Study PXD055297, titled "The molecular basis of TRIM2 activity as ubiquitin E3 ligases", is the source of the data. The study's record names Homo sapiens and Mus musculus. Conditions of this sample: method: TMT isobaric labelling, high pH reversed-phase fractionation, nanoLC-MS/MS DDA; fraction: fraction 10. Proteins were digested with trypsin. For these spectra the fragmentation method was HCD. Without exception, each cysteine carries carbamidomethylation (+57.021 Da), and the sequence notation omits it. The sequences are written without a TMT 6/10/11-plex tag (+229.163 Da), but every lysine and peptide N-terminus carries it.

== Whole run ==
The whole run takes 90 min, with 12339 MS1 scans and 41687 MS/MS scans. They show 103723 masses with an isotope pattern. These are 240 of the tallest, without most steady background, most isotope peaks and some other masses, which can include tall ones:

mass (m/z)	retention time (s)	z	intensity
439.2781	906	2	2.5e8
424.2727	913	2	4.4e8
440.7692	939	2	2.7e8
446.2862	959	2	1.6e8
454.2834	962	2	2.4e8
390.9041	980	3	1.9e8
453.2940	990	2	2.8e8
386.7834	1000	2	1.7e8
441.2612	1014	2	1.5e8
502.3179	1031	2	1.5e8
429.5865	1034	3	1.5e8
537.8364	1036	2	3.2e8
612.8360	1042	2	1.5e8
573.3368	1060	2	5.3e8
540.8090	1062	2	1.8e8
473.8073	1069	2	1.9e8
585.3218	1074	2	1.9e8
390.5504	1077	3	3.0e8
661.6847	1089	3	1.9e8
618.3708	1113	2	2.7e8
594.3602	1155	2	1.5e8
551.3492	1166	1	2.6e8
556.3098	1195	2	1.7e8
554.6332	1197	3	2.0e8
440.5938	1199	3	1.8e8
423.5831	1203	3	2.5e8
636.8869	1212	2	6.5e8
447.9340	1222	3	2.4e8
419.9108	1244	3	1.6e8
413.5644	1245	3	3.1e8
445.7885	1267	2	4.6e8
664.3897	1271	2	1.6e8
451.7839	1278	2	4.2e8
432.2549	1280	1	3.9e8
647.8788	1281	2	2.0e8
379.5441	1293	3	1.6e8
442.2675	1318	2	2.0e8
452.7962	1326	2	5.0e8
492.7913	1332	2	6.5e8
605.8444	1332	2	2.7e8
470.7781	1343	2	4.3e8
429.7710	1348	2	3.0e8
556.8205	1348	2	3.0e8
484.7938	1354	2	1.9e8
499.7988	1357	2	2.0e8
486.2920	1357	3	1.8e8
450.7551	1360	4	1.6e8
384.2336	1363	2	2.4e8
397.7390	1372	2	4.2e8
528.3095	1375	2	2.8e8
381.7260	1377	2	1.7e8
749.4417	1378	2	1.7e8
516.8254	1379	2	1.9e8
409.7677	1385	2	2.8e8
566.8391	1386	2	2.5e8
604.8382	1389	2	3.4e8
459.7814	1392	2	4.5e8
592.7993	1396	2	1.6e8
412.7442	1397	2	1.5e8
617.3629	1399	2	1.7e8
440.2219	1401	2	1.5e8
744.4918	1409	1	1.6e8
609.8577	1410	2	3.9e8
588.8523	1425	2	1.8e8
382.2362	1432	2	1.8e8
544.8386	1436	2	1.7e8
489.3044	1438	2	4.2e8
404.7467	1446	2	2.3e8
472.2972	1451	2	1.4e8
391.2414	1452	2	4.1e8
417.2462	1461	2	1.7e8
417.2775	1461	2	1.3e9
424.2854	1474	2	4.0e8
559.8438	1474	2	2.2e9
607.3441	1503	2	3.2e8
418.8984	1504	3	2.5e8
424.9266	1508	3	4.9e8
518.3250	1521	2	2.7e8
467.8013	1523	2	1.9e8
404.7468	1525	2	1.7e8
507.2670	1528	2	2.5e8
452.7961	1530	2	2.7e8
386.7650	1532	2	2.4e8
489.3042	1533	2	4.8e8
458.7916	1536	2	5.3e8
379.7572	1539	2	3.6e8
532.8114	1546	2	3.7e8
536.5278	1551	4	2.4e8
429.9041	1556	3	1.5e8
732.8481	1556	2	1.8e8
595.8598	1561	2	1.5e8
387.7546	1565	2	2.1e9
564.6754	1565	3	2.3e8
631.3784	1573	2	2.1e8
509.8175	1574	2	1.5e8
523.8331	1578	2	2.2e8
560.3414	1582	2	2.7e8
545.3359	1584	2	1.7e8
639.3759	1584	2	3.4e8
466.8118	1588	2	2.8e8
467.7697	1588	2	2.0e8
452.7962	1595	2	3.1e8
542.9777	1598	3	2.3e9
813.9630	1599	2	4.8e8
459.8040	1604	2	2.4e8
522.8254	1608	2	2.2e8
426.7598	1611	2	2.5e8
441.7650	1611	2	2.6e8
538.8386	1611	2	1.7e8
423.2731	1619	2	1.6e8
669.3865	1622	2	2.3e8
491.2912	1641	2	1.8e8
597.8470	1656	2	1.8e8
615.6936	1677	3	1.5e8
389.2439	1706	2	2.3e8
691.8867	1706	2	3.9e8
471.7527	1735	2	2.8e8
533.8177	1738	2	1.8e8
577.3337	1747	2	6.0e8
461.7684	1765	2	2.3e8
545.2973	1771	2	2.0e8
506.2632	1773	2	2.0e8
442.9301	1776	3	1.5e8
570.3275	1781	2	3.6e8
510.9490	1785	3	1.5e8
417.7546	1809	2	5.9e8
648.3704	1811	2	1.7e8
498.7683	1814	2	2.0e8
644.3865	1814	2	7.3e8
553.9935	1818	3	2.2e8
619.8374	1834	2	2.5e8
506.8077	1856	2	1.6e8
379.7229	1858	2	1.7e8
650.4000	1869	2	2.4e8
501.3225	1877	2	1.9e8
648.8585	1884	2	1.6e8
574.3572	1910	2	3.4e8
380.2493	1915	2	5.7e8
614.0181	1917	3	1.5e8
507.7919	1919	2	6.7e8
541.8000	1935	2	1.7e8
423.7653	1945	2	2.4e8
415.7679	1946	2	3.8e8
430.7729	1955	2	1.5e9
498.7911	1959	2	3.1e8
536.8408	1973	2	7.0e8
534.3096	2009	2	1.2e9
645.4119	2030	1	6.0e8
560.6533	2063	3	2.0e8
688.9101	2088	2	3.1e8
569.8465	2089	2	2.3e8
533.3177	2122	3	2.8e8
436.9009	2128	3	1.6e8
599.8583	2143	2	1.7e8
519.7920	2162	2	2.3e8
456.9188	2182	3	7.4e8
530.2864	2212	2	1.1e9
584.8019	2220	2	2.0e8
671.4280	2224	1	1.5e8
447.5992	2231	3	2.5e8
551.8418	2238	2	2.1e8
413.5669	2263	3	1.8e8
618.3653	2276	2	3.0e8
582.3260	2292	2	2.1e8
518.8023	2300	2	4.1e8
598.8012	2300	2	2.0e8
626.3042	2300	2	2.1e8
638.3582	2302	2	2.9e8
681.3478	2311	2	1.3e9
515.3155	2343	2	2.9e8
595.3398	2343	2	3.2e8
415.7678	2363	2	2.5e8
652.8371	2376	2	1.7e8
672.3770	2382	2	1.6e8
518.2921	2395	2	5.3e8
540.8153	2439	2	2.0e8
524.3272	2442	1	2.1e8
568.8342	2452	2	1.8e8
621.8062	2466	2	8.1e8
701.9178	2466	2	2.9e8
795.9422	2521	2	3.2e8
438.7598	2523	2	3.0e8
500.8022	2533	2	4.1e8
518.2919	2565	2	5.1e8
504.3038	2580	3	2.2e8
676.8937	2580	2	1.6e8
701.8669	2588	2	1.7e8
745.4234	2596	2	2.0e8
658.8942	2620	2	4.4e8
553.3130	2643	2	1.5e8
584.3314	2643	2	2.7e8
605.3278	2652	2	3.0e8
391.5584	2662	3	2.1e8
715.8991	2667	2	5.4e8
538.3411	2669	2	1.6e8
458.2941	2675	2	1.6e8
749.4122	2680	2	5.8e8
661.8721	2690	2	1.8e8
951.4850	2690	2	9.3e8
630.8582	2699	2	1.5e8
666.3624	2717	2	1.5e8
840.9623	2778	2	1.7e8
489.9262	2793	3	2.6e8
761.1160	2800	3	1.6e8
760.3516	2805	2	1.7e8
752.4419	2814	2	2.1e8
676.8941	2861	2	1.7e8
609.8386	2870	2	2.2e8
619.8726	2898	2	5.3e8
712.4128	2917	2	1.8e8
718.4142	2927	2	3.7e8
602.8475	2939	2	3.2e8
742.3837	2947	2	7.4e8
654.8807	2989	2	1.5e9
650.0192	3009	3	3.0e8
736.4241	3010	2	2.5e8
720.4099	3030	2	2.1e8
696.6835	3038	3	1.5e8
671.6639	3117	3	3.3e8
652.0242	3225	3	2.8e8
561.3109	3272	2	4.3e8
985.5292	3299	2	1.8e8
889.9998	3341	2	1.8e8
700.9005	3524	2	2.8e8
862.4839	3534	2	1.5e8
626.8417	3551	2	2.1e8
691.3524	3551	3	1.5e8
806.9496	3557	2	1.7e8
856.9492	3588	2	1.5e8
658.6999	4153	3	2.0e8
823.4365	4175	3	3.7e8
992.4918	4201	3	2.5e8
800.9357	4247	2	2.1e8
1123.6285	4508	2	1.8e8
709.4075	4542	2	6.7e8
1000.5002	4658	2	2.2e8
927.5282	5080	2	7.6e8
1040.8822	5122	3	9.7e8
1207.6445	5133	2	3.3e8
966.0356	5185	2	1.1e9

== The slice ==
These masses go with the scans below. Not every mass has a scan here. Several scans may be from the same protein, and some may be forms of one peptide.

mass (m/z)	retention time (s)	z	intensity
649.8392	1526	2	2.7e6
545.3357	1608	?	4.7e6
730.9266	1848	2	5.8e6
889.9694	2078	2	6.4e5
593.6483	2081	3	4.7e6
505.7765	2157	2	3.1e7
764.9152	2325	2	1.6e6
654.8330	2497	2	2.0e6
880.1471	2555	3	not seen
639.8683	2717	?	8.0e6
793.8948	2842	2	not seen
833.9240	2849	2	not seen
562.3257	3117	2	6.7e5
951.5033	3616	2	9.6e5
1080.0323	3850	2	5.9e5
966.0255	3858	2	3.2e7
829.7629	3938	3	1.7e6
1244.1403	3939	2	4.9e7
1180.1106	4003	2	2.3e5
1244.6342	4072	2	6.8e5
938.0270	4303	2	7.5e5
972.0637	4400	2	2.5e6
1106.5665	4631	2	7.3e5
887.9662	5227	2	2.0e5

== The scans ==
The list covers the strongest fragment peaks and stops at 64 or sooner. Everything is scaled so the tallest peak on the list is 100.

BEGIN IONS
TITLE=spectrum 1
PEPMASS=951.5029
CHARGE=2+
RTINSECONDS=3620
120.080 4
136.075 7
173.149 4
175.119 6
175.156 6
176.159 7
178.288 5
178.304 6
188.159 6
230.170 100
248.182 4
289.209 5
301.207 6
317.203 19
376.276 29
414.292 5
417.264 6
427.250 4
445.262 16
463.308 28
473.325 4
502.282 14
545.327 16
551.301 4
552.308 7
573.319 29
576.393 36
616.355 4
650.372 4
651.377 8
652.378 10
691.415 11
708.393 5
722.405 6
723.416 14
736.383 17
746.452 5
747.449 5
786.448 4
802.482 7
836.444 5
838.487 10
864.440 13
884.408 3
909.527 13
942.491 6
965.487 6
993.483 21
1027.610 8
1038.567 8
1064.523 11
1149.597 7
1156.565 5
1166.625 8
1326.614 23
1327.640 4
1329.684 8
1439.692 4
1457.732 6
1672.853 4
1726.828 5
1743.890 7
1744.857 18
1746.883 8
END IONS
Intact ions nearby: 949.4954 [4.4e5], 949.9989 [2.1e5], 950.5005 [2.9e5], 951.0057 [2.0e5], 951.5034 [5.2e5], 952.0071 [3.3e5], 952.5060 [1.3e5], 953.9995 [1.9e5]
Candidate: SQGAYQEAFDISK
Estimated confidence: high, 99%
Protein: 14-3-3 protein theta (Ywhaq, P68254)
Interpreted peaks: cleaved tag at 230.170 | y3 at 576.393 | y1 at 376.276 | b4 at 573.319 | y2 at 463.308 | b10 at 1326.614 | b7 at 993.483 | b1 at 317.203 | b5 at 736.383 | b2 at 445.262 | a4 at 545.327 | b3 at 502.282 | b6 at 864.440 | y6 at 909.527 | y4 at 691.415 | b8 at 1064.523 | y5 at 838.487 | y9 at 1329.684 | y8 at 1166.625 | y7 at 1038.567 | y8-NH3 at 1149.597 | immonium Y at 136.075 | p-H2O^2 at 942.491 | a7 at 965.487 | a2 at 417.264 | a1 at 289.209 | a5 at 708.393 | a6 at 836.444 | b2-H2O at 427.250 | b11 at 1439.692 | immonium F at 120.080

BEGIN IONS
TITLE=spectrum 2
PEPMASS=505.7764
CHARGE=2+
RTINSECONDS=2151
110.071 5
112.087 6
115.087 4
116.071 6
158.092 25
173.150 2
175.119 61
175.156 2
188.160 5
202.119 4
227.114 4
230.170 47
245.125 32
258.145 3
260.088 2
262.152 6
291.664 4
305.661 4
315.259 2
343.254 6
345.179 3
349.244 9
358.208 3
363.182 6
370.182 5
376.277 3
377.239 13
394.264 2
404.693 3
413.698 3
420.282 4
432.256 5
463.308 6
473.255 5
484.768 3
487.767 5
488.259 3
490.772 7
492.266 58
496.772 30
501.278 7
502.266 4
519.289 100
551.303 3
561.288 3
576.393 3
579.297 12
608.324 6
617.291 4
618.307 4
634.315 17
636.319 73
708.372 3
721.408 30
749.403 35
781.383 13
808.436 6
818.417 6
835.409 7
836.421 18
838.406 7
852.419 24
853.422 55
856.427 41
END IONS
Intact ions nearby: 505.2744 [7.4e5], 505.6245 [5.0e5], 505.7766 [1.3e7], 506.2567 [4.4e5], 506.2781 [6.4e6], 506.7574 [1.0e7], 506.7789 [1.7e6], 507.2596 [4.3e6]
Candidate: FDSGLSR
Estimated confidence: low, 50%
Lower-ranked matches: FDSGISR, low, 50%
These differ only by I and L, which have the same mass.
Protein: Zinc finger protein 22 (Znf22, Q9ERU3) (or a close relative)
Interpreted peaks for the leading candidate: y5 at 519.289 | b4 at 636.319 | y1 at 175.119 | b2 at 492.266 | cleaved tag at 230.170 | b5 at 749.403 | y2-NH3 at 245.125 | a5 at 721.408 | p-H2O^2 at 496.772 | y1-NH3 at 158.092 | y6 at 634.315 | b1 at 377.239 | b3 at 579.297 | a1 at 349.244 | y5-H2O at 501.278 | immonium R-NH3 at 112.087 | a4 at 608.324 | y2 at 262.152 | y4 at 432.256 | b4-H2O at 618.307 | y6-NH3 at 617.291 | y5-NH3 at 502.266 | y3-NH3 at 358.208 | a3 at 551.303 | SGLS internal at 345.179 | SGL internal at 258.145 | b3-H2O at 561.288 | DSG internal at 260.088

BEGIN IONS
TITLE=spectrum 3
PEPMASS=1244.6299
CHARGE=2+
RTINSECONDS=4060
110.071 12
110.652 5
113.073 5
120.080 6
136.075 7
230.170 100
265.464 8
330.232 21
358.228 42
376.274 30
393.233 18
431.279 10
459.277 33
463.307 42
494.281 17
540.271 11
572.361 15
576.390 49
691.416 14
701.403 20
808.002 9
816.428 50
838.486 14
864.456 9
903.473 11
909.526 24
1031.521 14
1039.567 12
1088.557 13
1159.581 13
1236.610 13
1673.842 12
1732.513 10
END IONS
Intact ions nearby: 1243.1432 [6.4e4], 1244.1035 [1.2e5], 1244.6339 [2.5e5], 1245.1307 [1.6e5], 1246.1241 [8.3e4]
Against scan 1, the neutral mass is about 586.25 Da heavier. Recurring here: that scan's y1, y2, y3, y4, y5 and y6. Shifted by that mass: scan 1's b1 to 903.473 (b6 here), b2 to 1031.521 (b7 here), b3 to 1088.557 (b8 here), b4 to 1159.581 (b9 here).
Candidate: QTIEN[Deamidated]SQGAYQEAFDISK
Estimated confidence: high, 99%
Protein: 14-3-3 protein theta (Ywhaq, P68254)
Interpreted peaks: cleaved tag at 230.170 | b5 at 816.428 | y3 at 576.390 | y2 at 463.307 | b1 at 358.228 | b2 at 459.277 | y1 at 376.274 | y6 at 909.526 | a1 at 330.232 | b4 at 701.403 | b3 at 572.361 | y4 at 691.416 | y5 at 838.486 | b7 at 1031.521 | b8 at 1088.557 | b9 at 1159.581 | b6 at 903.473 | a2 at 431.279 | immonium Y at 136.075 | immonium F at 120.080

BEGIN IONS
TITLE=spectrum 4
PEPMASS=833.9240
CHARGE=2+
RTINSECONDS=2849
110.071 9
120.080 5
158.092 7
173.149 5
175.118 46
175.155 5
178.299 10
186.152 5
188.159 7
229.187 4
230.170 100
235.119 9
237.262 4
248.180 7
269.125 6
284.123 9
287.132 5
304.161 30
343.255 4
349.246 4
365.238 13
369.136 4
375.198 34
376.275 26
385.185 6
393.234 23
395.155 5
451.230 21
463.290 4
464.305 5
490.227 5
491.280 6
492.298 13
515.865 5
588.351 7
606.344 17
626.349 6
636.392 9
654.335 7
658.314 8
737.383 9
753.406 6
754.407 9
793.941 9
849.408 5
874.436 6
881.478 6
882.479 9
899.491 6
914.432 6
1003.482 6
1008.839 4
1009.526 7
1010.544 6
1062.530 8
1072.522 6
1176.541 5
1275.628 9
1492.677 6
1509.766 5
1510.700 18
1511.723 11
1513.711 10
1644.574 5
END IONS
Candidate: YVNFQQPADAER
Estimated confidence: high, 99%
Protein: Polyadenylate-binding protein 1 (Pabpc1, P29341) (or a close relative)
Interpreted peaks: cleaved tag at 230.170 | y1 at 175.118 | y3 at 375.198 | y2 at 304.161 | b1 at 393.234 | b3 at 606.344 | a1 at 365.238 | b2 at 492.298 | PAD internal at 284.123 | b9-NH3 at 1275.628 | y6 at 658.314 | y1-NH3 at 158.092 | b6 at 1009.526 | b4 at 753.406 | b5 at 881.478 | y8 at 914.432 | y4 at 490.227 | immonium F at 120.080 | y2-NH3 at 287.132 | a2 at 464.305

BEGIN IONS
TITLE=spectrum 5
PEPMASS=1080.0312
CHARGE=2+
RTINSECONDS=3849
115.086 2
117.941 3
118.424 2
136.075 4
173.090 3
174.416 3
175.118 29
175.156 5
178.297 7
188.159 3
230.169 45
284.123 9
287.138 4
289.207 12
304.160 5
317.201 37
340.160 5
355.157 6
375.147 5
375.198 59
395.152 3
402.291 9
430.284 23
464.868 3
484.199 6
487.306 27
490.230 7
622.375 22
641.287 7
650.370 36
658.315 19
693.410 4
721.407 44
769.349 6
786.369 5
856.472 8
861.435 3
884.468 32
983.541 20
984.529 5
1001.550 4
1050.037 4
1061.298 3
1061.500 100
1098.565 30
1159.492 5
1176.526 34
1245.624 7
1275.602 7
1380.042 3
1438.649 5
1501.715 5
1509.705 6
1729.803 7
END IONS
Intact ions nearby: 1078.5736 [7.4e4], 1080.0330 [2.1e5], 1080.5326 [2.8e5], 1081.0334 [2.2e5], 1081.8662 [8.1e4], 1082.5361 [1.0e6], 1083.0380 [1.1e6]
Compared with scan 4, this peptide measures about 492.21 Da heavier. Recurring here: that scan's y1, y2, y3, y4 and y6. Shifted by that mass: that scan's b3 to 1098.565 (b8 here), b4 to 1245.624 (b9 here).
Candidate: SLGYAYVN[Deamidated]FQQPADAER
Estimated confidence: high, 99%
Protein: Polyadenylate-binding protein 1 (Pabpc1, P29341) (or a close relative)
Interpreted peaks: y9 at 1061.500 | y3 at 375.198 | cleaved tag at 230.169 | b5 at 721.407 | b1 at 317.201 | b4 at 650.370 | y10 at 1176.526 | b6 at 884.468 | b8 at 1098.565 | y1 at 175.118 | b3 at 487.306 | b2 at 430.284 | a4 at 622.375 | b7 at 983.541 | y6 at 658.315 | a1 at 289.207 | a2 at 402.291 | PAD internal at 284.123 | a6 at 856.472 | y11 at 1275.602 | y4 at 490.230 | y6-NH3 at 641.287 | y15 at 1729.803 | b9 at 1245.624 | y7-NH3 at 769.349 | y13 at 1509.705 | y12 at 1438.649 | y10-NH3 at 1159.492 | y7 at 786.369 | y2 at 304.160 | immonium Y at 136.075 | a5 at 693.410 | y2-NH3 at 287.138

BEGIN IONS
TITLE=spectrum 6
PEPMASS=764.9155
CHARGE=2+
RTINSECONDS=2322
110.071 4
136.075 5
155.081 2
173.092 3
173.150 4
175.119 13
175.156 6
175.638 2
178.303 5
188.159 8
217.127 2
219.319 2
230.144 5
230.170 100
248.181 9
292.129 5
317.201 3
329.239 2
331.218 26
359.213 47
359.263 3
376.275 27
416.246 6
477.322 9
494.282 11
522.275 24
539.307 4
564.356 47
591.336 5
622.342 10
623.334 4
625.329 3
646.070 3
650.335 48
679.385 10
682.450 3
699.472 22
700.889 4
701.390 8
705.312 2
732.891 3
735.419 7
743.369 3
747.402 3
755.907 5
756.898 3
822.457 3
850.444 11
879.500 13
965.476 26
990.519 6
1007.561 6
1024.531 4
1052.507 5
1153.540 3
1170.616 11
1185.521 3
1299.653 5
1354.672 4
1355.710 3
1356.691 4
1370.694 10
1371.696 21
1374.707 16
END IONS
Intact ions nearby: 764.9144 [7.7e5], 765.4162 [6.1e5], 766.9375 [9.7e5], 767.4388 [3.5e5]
Candidate: EYQLSDSTK
Estimated confidence: high, 99%
Protein: Guanine nucleotide-binding protein G(q) subunit alpha (Gnaq, P21279)
Interpreted peaks: cleaved tag at 230.170 | b3 at 650.335 | y3 at 564.356 | b1 at 359.213 | y1 at 376.275 | b6 at 965.476 | a1 at 331.218 | b2 at 522.275 | y6 at 879.500 | y8 at 1170.616 | b5 at 850.444 | a2 at 494.282 | a3 at 622.342 | y4 at 679.385 | y2 at 477.322 | y7 at 1007.561 | y7-NH3 at 990.519 | immonium Y at 136.075 | b7 at 1052.507 | p-H2O^2 at 755.907 | YQ internal at 292.129 | a5 at 822.457

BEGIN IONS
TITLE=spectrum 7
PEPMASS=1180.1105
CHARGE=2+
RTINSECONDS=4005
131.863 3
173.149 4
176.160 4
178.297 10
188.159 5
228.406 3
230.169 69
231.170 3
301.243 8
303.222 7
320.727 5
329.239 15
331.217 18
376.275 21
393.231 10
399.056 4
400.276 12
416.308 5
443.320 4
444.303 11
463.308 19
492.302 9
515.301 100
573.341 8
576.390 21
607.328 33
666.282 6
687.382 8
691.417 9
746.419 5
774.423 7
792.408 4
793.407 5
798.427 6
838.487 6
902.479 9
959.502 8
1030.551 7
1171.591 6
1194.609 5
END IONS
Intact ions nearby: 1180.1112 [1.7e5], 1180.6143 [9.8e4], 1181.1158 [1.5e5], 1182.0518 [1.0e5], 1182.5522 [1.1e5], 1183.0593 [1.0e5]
Against scan 1, this peptide measures about 457.22 Da heavier. Shared peaks include scan 1's y1, y2, y3, y4 and y5. Shifted by that mass: that scan's b1 to 774.423 (b5 here), b2 to 902.479 (b6 here), b3 to 959.502 (b7 here), b4 to 1030.551 (b8 here).
Candidate: TIENSQGAYQEAFDISK
Estimated confidence: high, 99%
Protein: 14-3-3 protein theta (Ywhaq, P68254)
Interpreted peaks: cleaved tag at 230.169 | y1 at 376.275 | y3 at 576.390 | y2 at 463.308 | b1 at 331.217 | b2 at 444.303 | b6 at 902.479 | y4 at 691.417 | b3 at 573.341 | b7 at 959.502 | b4 at 687.382 | b5 at 774.423 | a1 at 303.222 | b8 at 1030.551 | p-NH3^2 at 1171.591 | y5 at 838.487 | y12^2 at 793.407 | a2 at 416.308 | cleaved tag 13C at 231.170

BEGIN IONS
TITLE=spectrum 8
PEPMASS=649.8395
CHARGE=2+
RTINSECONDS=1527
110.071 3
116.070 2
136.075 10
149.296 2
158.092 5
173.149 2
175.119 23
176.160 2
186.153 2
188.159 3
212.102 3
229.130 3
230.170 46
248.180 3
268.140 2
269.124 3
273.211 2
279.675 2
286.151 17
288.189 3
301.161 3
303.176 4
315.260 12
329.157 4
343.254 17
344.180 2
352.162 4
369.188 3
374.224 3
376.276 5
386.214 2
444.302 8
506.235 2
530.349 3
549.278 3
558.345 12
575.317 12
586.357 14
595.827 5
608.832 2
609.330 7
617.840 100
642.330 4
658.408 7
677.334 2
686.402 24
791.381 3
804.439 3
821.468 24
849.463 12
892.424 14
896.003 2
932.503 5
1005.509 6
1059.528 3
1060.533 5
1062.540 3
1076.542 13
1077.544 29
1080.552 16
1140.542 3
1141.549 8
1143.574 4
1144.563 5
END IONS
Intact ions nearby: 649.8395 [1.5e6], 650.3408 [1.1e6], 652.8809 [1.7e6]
Candidate: LTNQYM[Oxidation]QR
Estimated confidence: high, 99%
Protein: Polyadenylate-binding protein 1 (Pabpc1, P29341) (or a close relative)
Interpreted peaks: p-CH4SO^2 at 617.840 | cleaved tag at 230.170 | a5 at 821.468 | b4 at 686.402 | y1 at 175.119 | b1 at 343.254 | y2-NH3 at 286.151 | y7-CH4SO at 892.424 | b3 at 558.345 | b5 at 849.463 | a1 at 315.260 | immonium Y at 136.075 | b2 at 444.302 | a4 at 658.408 | b6-CH4SO at 932.503 | y1-NH3 at 158.092 | y2 at 303.176 | y6-CH4SO at 791.381 | y4-CH4SO at 549.278 | a3 at 530.349 | y3-CH4SO at 386.214 | y5-CH4SO at 677.334

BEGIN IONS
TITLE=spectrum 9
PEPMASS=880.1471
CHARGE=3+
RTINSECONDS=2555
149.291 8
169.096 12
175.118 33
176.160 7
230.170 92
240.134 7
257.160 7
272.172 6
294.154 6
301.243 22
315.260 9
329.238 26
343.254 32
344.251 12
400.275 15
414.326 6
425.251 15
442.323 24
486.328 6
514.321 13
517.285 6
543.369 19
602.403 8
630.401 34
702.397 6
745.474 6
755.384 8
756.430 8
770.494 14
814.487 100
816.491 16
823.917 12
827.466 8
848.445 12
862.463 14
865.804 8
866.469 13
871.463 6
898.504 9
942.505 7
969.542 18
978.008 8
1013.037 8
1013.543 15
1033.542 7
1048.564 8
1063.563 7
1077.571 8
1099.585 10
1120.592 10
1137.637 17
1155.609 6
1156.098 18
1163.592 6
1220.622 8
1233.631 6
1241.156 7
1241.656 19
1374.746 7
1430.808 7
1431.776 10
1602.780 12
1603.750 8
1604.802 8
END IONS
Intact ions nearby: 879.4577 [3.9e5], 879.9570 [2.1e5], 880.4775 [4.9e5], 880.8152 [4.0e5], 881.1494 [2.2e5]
Candidate: VANTSTQTMGPR[Dimethyl]PAAAAAAATPAVR
Estimated confidence: fairly high, 85%
Protein: Polyadenylate-binding protein 1 (Pabpc1, P29341)
Interpreted peaks: cleaved tag at 230.170 | y1 at 175.118 | b1 at 329.238 | a1 at 301.243 | y11 at 969.542 | y13 at 1137.637 | b2 at 400.275 | b19^2 13C at 1013.543 | y4-NH3 at 425.251 | b15-NH3^2 at 862.463 | b3 at 514.321 | y13-NH3 at 1120.592 | y10 at 898.504 | b20^2 at 1048.564 | b10 at 1220.622 | y8 at 756.430 | b19^2 at 1013.037 | y9 at 827.466 | PAA internal at 240.134 | y2-NH3 at 257.160 | b9 at 1163.592 | y5^2 at 272.172 | b5 at 702.397 | y24^2 at 1155.609 | a3 at 486.328

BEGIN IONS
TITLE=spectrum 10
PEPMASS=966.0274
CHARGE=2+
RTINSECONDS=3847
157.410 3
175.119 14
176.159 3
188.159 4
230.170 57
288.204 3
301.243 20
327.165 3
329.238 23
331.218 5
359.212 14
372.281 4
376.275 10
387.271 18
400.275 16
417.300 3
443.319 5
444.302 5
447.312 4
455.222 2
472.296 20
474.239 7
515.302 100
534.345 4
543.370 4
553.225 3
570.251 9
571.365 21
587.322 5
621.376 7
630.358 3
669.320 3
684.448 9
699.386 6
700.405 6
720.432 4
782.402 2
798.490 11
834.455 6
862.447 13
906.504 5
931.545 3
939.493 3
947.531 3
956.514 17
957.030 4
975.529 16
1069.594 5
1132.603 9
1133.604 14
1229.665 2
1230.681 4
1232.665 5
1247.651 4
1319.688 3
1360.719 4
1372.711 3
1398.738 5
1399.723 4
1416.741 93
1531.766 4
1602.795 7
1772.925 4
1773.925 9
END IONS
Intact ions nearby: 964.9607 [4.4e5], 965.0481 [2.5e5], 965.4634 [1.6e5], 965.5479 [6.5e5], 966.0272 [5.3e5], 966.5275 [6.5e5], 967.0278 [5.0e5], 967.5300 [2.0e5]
Candidate: VADPSYLPTQQDVLR
Estimated confidence: high, 99%
Protein: Guanine nucleotide-binding protein G(q) subunit alpha (Gnaq, P21279)
Interpreted peaks: b3 at 515.302 | y12 at 1416.741 | cleaved tag at 230.170 | b1 at 329.238 | a1 at 301.243 | y3 at 387.271 | y8 at 956.514 | b2 at 400.275 | b7 at 975.529 | y1 at 175.119 | b6 at 862.447 | PTQQD internal at 570.251 | y14 at 1602.795 | a6 at 834.455 | b5 at 699.386 | y10 at 1232.665 | y9 at 1069.594 | y12-H2O at 1398.738 | p-H2O^2 at 957.030 | y12-NH3 at 1399.723 | y13 at 1531.766 | a2 at 372.281 | y11 at 1319.688 | y8-NH3 at 939.493 | PTQQDV internal at 669.320 | PTQ internal at 327.165 | y2 at 288.204 | y5 at 630.358 | a7 at 947.531 | PTQQ internal at 455.222

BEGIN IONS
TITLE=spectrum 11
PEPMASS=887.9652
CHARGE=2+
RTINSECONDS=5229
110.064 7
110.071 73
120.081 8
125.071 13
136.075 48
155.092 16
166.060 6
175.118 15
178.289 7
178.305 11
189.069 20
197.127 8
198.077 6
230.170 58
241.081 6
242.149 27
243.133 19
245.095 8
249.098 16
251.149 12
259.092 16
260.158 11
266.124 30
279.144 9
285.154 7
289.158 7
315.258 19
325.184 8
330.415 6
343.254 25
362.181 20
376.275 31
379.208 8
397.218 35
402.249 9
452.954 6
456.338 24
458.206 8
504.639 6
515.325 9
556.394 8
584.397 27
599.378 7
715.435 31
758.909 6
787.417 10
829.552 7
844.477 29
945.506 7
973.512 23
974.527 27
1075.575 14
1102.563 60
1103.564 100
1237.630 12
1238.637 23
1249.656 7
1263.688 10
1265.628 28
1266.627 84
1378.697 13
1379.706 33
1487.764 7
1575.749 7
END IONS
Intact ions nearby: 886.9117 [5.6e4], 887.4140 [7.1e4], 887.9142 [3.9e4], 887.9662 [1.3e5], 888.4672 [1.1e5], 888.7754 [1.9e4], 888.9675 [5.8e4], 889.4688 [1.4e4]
Candidate: ILQMEEEYIHQL
Estimated confidence: high, 99%
Protein: T-complex protein 1 subunit gamma (Cct3, P80318)
Interpreted peaks: immonium H at 110.071 | b7 at 1102.563 | cleaved tag at 230.170 | immonium Y at 136.075 | y3 at 397.218 | b4 at 715.435 | b5 at 844.477 | b8 at 1265.628 | y2-H2O at 242.149 | b3 at 584.397 | b1 at 343.254 | b2 at 456.338 | b6 at 973.512 | y2-NH3 at 243.133 | a1 at 315.258 | b9 at 1378.697 | a8 at 1237.630 | y2 at 260.158 | y3-H2O at 379.208 | a3 at 556.394

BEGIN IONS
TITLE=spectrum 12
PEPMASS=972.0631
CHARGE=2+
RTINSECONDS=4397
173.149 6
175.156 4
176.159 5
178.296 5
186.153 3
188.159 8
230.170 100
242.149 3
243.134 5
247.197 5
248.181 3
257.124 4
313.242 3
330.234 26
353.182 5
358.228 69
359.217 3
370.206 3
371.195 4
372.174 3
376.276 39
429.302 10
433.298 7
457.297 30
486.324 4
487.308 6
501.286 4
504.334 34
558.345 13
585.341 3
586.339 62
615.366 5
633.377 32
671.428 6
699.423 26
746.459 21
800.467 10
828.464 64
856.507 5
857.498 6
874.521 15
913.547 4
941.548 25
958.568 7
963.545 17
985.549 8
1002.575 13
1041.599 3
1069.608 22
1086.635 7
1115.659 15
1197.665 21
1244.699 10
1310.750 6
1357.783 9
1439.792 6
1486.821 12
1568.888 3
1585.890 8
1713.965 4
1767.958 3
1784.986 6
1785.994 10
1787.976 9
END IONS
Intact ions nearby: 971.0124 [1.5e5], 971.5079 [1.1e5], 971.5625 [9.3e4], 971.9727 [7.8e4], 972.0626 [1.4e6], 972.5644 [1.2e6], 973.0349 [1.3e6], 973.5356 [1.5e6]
Candidate: QVELELQQIEQK
Estimated confidence: high, 99%
Protein: Vacuolar protein sorting-associated protein 52 homolog (Vps52, Q8C754)
Interpreted peaks: cleaved tag at 230.170 | b1 at 358.228 | b5 at 828.464 | b3 at 586.339 | y1 at 376.276 | y2 at 504.334 | y3 at 633.377 | b2 at 457.297 | b4 at 699.423 | a1 at 330.234 | b6 at 941.548 | b7 at 1069.608 | b8 at 1197.665 | y4 at 746.459 | p-NH3^2 at 963.545 | y7 at 1115.659 | y5 at 874.521 | y6 at 1002.575 | y10 at 1486.821 | y8 at 1244.699 | a5 at 800.467 | a2 at 429.302 | y9 at 1357.783 | y11 at 1585.890 | y6-NH3 at 985.549 | b9 at 1310.750 | y2-NH3 at 487.308 | b10 at 1439.792 | y5-NH3 at 857.498 | a4 at 671.428 | EL internal at 243.134 | y3-H2O at 615.366 | ELQ-H2O internal at 353.182 | y5-H2O at 856.507 | y2-H2O at 486.324 | ELQ internal at 371.195 | QQ internal at 257.124 | LQ internal at 242.149 | ELE internal at 372.174 | LQQ internal at 370.206

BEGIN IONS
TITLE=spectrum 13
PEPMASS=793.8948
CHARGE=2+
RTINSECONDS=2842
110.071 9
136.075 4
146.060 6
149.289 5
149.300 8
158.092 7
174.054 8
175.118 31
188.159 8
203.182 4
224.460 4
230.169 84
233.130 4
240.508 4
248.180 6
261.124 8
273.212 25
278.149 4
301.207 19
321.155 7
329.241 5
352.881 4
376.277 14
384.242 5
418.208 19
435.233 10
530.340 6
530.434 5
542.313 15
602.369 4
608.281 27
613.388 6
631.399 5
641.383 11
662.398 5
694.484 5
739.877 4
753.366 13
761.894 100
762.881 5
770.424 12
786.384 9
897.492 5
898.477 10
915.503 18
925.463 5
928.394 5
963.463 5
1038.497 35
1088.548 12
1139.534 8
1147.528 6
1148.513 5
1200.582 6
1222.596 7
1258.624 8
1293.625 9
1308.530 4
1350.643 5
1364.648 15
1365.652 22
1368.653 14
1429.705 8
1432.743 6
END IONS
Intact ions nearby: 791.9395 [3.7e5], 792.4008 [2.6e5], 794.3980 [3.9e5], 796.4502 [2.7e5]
Candidate: AM[Oxidation]TGVEQW[Trp->Kynurenin]PYR
Estimated confidence: fairly high, 90%
Protein: T-complex protein 1 subunit gamma (Cct3, P80318)
Interpreted peaks: p-CH4SO^2 at 761.894 | cleaved tag at 230.169 | y8 at 1038.497 | y1 at 175.118 | y4-NH3 at 608.281 | a1 at 273.212 | b1 at 301.207 | y3-NH3 at 418.208 | b4-CH4SO at 542.313 | y5 at 753.366 | b6-CH4SO at 770.424 | b8-CH4SO at 1088.548 | b5-CH4SO at 641.383 | y3 at 435.233 | b7-CH4SO at 898.477 | y2-NH3 at 321.155 | y1-NH3 at 158.092 | b2-CH4SO at 384.242 | y7-H2O at 963.463 | immonium Y at 136.075

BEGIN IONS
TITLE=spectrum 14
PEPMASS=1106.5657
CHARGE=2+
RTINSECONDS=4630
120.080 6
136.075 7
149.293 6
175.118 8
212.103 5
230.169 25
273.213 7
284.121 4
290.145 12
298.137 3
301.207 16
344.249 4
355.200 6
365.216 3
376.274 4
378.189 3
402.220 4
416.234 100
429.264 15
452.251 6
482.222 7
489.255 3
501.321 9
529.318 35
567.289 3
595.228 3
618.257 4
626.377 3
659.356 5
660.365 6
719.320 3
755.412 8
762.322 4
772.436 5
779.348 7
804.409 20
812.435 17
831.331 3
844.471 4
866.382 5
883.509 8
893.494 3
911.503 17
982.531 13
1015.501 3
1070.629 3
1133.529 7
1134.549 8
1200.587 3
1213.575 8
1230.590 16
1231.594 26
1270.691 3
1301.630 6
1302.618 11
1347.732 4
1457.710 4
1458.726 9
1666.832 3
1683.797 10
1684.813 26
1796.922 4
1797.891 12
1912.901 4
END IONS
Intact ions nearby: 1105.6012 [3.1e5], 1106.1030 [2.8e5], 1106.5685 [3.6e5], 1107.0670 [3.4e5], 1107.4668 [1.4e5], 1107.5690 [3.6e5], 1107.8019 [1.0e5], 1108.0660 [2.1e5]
Candidate: ADLPEGVAPPGLSPAEFCR
Estimated confidence: high, 99%
Protein: Mitochondrial Rho GTPase 2 (Rhot2, Q8JZN7)
Interpreted peaks: b2 at 416.234 | b3 at 529.318 | cleaved tag at 230.169 | b7 at 911.503 | b6 at 812.435 | b1 at 301.207 | y11 at 1230.590 | b8 at 982.531 | y16 at 1683.797 | a3 at 501.321 | y1 at 175.118 | y11-NH3 at 1213.575 | b5 at 755.412 | a7 at 883.509 | a1 at 273.213 | y10 at 1133.529 | y6 at 779.348 | y3 at 482.222 | PGLS internal at 355.200 | y12 at 1301.630 | immonium F at 120.080 | PPGLS internal at 452.251 | y7 at 866.382 | y6-NH3 at 762.322 | PEG internal at 284.121 | y14 at 1457.710 | b7-H2O at 893.494 | PAE internal at 298.137 | b4 at 626.377 | VAPP internal at 365.216

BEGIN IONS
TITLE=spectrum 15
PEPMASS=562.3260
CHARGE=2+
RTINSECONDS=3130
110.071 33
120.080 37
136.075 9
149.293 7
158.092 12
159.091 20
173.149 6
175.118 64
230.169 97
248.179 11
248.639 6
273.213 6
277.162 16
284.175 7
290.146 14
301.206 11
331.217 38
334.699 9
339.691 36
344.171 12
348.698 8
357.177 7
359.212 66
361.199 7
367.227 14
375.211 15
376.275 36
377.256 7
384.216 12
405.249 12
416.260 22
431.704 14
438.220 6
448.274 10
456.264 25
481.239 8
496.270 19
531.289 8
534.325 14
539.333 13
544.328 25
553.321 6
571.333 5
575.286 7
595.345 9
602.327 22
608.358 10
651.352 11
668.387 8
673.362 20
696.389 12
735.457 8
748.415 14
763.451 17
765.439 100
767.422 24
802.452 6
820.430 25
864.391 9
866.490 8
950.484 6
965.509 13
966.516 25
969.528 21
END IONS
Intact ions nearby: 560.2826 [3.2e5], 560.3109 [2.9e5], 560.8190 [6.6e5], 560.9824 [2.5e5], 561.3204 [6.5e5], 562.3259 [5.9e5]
Candidate: EPPPIWR
Estimated confidence: low, 45%
Protein: Proline-rich protein 12 (Prr12, E9PYL2), if the peptide is right
Interpreted peaks: y6 at 765.439 | cleaved tag at 230.169 | b1 at 359.212 | y1 at 175.118 | a1 at 331.217 | b2 at 456.264 | immonium W at 159.091 | b5 at 763.451 | y6-NH3 at 748.415 | PPPI internal at 405.249 | y1-NH3 at 158.092 | y2-NH3 at 344.171 | y5-NH3 at 651.352 | y5^2 at 334.699 | a5 at 735.457 | y5 at 668.387 | y2 at 361.199 | b3 at 553.321 | y4 at 571.333

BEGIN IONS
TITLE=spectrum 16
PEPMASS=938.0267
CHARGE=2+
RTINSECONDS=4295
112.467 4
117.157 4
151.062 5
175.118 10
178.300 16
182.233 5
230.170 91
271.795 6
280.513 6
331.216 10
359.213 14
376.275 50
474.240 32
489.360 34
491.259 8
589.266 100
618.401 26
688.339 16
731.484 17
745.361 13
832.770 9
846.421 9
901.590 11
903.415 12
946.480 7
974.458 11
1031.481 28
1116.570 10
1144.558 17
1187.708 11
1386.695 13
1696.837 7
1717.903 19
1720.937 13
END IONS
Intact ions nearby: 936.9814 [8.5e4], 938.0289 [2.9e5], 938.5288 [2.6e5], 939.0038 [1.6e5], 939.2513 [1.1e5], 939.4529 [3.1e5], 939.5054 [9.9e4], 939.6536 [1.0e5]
Candidate: EDDVGTGAGLLEIK
Estimated confidence: high, 99%
Protein: T-complex protein 1 subunit gamma (Cct3, P80318)
Interpreted peaks: b3 at 589.266 | cleaved tag at 230.170 | y1 at 376.275 | y2 at 489.360 | b2 at 474.240 | b9 at 1031.481 | y3 at 618.401 | y4 at 731.484 | b10 at 1144.558 | b4 at 688.339 | b1 at 359.213 | b5 at 745.361 | b12 at 1386.695 | b7 at 903.415 | y10 at 1187.708 | y6 at 901.590 | b8 at 974.458 | a1 at 331.216 | a10 at 1116.570

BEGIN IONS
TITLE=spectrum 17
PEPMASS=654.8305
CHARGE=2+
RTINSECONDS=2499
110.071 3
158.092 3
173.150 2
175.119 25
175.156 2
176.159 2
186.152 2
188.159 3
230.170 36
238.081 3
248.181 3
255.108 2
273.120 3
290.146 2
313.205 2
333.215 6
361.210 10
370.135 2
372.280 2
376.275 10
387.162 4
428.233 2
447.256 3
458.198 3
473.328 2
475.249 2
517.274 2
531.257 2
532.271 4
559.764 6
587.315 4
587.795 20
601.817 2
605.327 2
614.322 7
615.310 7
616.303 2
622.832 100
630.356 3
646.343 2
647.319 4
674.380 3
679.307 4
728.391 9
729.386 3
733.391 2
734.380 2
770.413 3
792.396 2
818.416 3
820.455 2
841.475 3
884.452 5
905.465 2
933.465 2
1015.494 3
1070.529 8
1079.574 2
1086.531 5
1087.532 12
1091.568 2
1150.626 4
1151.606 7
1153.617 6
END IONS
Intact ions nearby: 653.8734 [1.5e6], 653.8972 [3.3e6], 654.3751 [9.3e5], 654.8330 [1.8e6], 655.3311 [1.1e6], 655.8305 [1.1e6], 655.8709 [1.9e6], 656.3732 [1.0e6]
Candidate: MNGM[Oxidation]LLNDR
Estimated confidence: high, 99%
Protein: Polyadenylate-binding protein 1 (Pabpc1, P29341) (or a close relative)
Interpreted peaks: p-CH4SO^2 at 622.832 | cleaved tag at 230.170 | y1 at 175.119 | b1 at 361.210 | b5-CH4SO at 728.391 | b4-CH4SO at 615.310 | a1 at 333.215 | y8-CH4SO at 884.452 | y3-NH3 at 387.162 | b4 at 679.307 | b3 at 532.271 | b6-CH4SO at 841.475 | a2 at 447.256 | y2-NH3 at 273.120 | y7-CH4SO at 770.413 | y1-NH3 at 158.092 | y5 at 630.356 | b2 at 475.249 | y4 at 517.274 | b6 at 905.465 | b5 at 792.396 | y2 at 290.146

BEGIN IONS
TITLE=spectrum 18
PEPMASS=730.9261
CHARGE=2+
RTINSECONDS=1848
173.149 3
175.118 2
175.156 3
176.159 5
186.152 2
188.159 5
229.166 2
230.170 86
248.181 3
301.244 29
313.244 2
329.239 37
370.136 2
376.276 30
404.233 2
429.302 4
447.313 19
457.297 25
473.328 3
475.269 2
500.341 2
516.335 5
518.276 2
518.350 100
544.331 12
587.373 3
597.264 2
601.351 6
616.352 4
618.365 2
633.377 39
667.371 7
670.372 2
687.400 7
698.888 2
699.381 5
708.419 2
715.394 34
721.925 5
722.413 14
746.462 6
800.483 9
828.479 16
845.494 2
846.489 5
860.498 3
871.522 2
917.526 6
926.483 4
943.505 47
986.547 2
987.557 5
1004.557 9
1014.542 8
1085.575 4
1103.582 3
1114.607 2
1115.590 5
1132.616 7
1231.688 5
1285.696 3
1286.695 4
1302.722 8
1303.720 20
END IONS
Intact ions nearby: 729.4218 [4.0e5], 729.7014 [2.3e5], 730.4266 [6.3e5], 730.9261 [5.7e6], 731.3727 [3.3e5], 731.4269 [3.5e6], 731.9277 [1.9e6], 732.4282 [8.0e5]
Candidate: VQSGNIN[Deamidated]AAK
Estimated confidence: high, 99%
Protein: T-complex protein 1 subunit gamma (Cct3, P80318)
Interpreted peaks: y3 at 518.350 | cleaved tag at 230.170 | b7 at 943.505 | y4 at 633.377 | b1 at 329.239 | b5 at 715.394 | y1 at 376.276 | a1 at 301.244 | b2 at 457.297 | y2 at 447.313 | b6 at 828.479 | p-NH3^2 at 722.413 | b3 at 544.331 | y8 at 1004.557 | a6 at 800.483 | b8 at 1014.542 | a5 at 687.400 | y9 at 1132.616 | b4 at 601.351 | y5 at 746.462 | y7 at 917.526 | y9-NH3 at 1115.590 | p-H2O^2 at 721.925 | a3 at 516.335 | y4-NH3 at 616.352 | b7-NH3 at 926.483 | a2 at 429.302 | b9 at 1085.575 | y6 at 860.498 | y9-H2O at 1114.607 | y8-H2O at 986.547 | y3-H2O at 500.341

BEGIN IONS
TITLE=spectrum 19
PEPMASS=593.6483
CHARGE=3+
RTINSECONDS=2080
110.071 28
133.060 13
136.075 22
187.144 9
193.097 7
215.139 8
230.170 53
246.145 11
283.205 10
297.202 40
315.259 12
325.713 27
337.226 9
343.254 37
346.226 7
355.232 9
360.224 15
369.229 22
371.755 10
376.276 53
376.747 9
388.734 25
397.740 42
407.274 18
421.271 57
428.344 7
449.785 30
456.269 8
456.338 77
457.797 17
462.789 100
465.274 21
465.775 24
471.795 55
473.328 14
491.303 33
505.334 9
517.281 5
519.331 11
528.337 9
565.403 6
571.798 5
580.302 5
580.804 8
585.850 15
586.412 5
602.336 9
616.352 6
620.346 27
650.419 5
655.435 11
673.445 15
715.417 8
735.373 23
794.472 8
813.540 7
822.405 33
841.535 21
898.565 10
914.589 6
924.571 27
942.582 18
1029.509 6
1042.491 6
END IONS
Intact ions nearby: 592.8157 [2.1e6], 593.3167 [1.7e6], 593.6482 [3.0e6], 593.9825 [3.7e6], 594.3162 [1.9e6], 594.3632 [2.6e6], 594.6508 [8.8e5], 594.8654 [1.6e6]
Candidate: IIHGSGYSDEDK
Estimated confidence: high, 99%
Protein: Guanine nucleotide-binding protein G(q) subunit alpha (Gnaq, P21279)
Interpreted peaks: b2 at 456.338 | cleaved tag at 230.170 | y1 at 376.276 | b6^2 at 397.740 | b3^2 at 297.202 | b1 at 343.254 | y5 at 822.405 | y2 at 491.303 | immonium H at 110.071 | b4^2 at 325.713 | y3 at 620.346 | b6-H2O^2 at 388.734 | y4 at 735.373 | immonium Y at 136.075 | b5^2 at 369.229 | b5-H2O^2 at 360.224 | a1 at 315.259 | y3-H2O at 602.336 | b6 at 794.472 | b9^2 13C at 580.804 | a2 at 428.344 | a3 at 565.403 | y7 at 1042.491 | b9^2 at 580.302 | b4 at 650.419

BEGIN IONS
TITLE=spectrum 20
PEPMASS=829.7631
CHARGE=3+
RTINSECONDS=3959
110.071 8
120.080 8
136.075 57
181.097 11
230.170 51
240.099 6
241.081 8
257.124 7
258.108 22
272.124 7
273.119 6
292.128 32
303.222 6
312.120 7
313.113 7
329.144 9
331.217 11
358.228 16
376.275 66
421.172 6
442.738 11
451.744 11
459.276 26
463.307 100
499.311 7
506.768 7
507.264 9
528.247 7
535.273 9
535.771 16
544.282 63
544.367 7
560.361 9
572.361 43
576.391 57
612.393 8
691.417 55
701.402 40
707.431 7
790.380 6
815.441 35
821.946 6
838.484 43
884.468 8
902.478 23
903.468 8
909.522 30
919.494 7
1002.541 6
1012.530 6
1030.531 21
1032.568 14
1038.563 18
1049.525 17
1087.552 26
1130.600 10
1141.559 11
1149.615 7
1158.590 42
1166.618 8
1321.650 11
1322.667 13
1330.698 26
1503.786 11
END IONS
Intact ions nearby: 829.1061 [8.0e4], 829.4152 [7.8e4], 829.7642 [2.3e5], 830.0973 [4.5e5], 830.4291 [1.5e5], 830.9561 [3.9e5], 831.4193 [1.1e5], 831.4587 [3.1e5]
Compared with scan 3, this peptide measures about 0.98 Da lighter. Shared peaks include that scan's b3, b4, y1, y2, y3, y4, y5 and y6. Shifted by that mass: that scan's b5 to 815.441, b6 to 902.478, b7 to 1030.531, b9 to 1158.590.
Candidate: QTIENSQGAYQEAFDISK
Estimated confidence: high, 99%
Protein: 14-3-3 protein theta (Ywhaq, P68254)
Interpreted peaks: y2 at 463.307 | y1 at 376.275 | immonium Y at 136.075 | y3 at 576.391 | y4 at 691.417 | cleaved tag at 230.170 | b3 at 572.361 | y5 at 838.484 | b9 at 1158.590 | b4 at 701.402 | b5 at 815.441 | YQ internal at 292.128 | y6 at 909.522 | b8 at 1087.552 | b2 at 459.276 | b6 at 902.478 | QE internal at 258.108 | b7 at 1030.531 | y7 at 1038.563 | b1 at 358.228 | b9-NH3 at 1141.559 | b10 at 1321.650 | a9 at 1130.600 | QEA internal at 329.144 | immonium F at 120.080 | y8 at 1166.618 | b6-H2O at 884.468 | QGA internal at 257.124 | a3 at 544.367 | SQG internal at 273.119 | a7 at 1002.541 | QE-H2O internal at 240.099 | YQE internal at 421.172 | b7-H2O at 1012.530

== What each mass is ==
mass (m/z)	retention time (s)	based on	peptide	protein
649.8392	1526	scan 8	LTNQYM[Oxidation]QR	Pabpc1 (or a close relative)
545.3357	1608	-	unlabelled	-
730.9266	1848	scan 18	VQSGNIN[Deamidated]AAK	Cct3
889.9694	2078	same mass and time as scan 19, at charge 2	IIHGSGYSDEDK	Gnaq
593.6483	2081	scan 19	IIHGSGYSDEDK	Gnaq
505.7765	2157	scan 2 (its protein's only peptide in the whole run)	FDSGLSR (I or L uncertain)	Znf22 (or a close relative) (rests on one peptide)
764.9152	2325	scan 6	EYQLSDSTK	Gnaq
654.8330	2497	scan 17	MNGM[Oxidation]LLNDR	Pabpc1 (or a close relative)
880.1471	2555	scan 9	VANTSTQTMGPR[Dimethyl]PAAAAAAATPAVR	Pabpc1
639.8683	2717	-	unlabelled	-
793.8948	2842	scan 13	AM[Oxidation]TGVEQW[Trp->Kynurenin]PYR	Cct3
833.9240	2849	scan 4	YVNFQQPADAER	Pabpc1 (or a close relative)
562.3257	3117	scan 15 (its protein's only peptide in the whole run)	EPPPIWR (only a guess)	Prr12, if the peptide is right (rests on one peptide)
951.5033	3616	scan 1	SQGAYQEAFDISK	Ywhaq
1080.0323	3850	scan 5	SLGYAYVN[Deamidated]FQQPADAER	Pabpc1 (or a close relative)
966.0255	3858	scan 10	VADPSYLPTQQDVLR	Gnaq
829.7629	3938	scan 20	QTIENSQGAYQEAFDISK	Ywhaq
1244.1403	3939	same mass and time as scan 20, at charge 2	QTIENSQGAYQEAFDISK	Ywhaq
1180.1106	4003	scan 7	TIENSQGAYQEAFDISK	Ywhaq
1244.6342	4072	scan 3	QTIEN[Deamidated]SQGAYQEAFDISK	Ywhaq
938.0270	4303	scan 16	EDDVGTGAGLLEIK	Cct3
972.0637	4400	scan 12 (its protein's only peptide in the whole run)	QVELELQQIEQK	Vps52 (rests on one peptide)
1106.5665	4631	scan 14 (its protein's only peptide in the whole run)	ADLPEGVAPPGLSPAEFCR	Rhot2 (rests on one peptide)
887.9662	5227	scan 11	ILQMEEEYIHQL	Cct3

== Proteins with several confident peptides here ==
- Scans 1, 3, 7 and 20: 3 peptides of 14-3-3 protein theta (Ywhaq, P68254). These scans cover residues 140-157 of its 245 residues.
- Scans 4, 5, 8, 9 and 17: 5 peptides of Polyadenylate-binding protein 1 (Pabpc1, P29341). These scans cover residues 51-67, 158-166, 378-385 and 482-506 of its 636 residues. 4 of the peptides could also come from a close relative.
- Scans 6, 10 and 19: 3 peptides of Guanine nucleotide-binding protein G(q) subunit alpha (Gnaq, P21279). These scans cover residues 61-72, 150-158 and 167-181 of its 359 residues.
- Scans 11, 13, 16 and 18: 4 peptides of T-complex protein 1 subunit gamma (Cct3, P80318). These scans cover residues 22-31, 267-278, 340-353 and 428-438 of its 545 residues.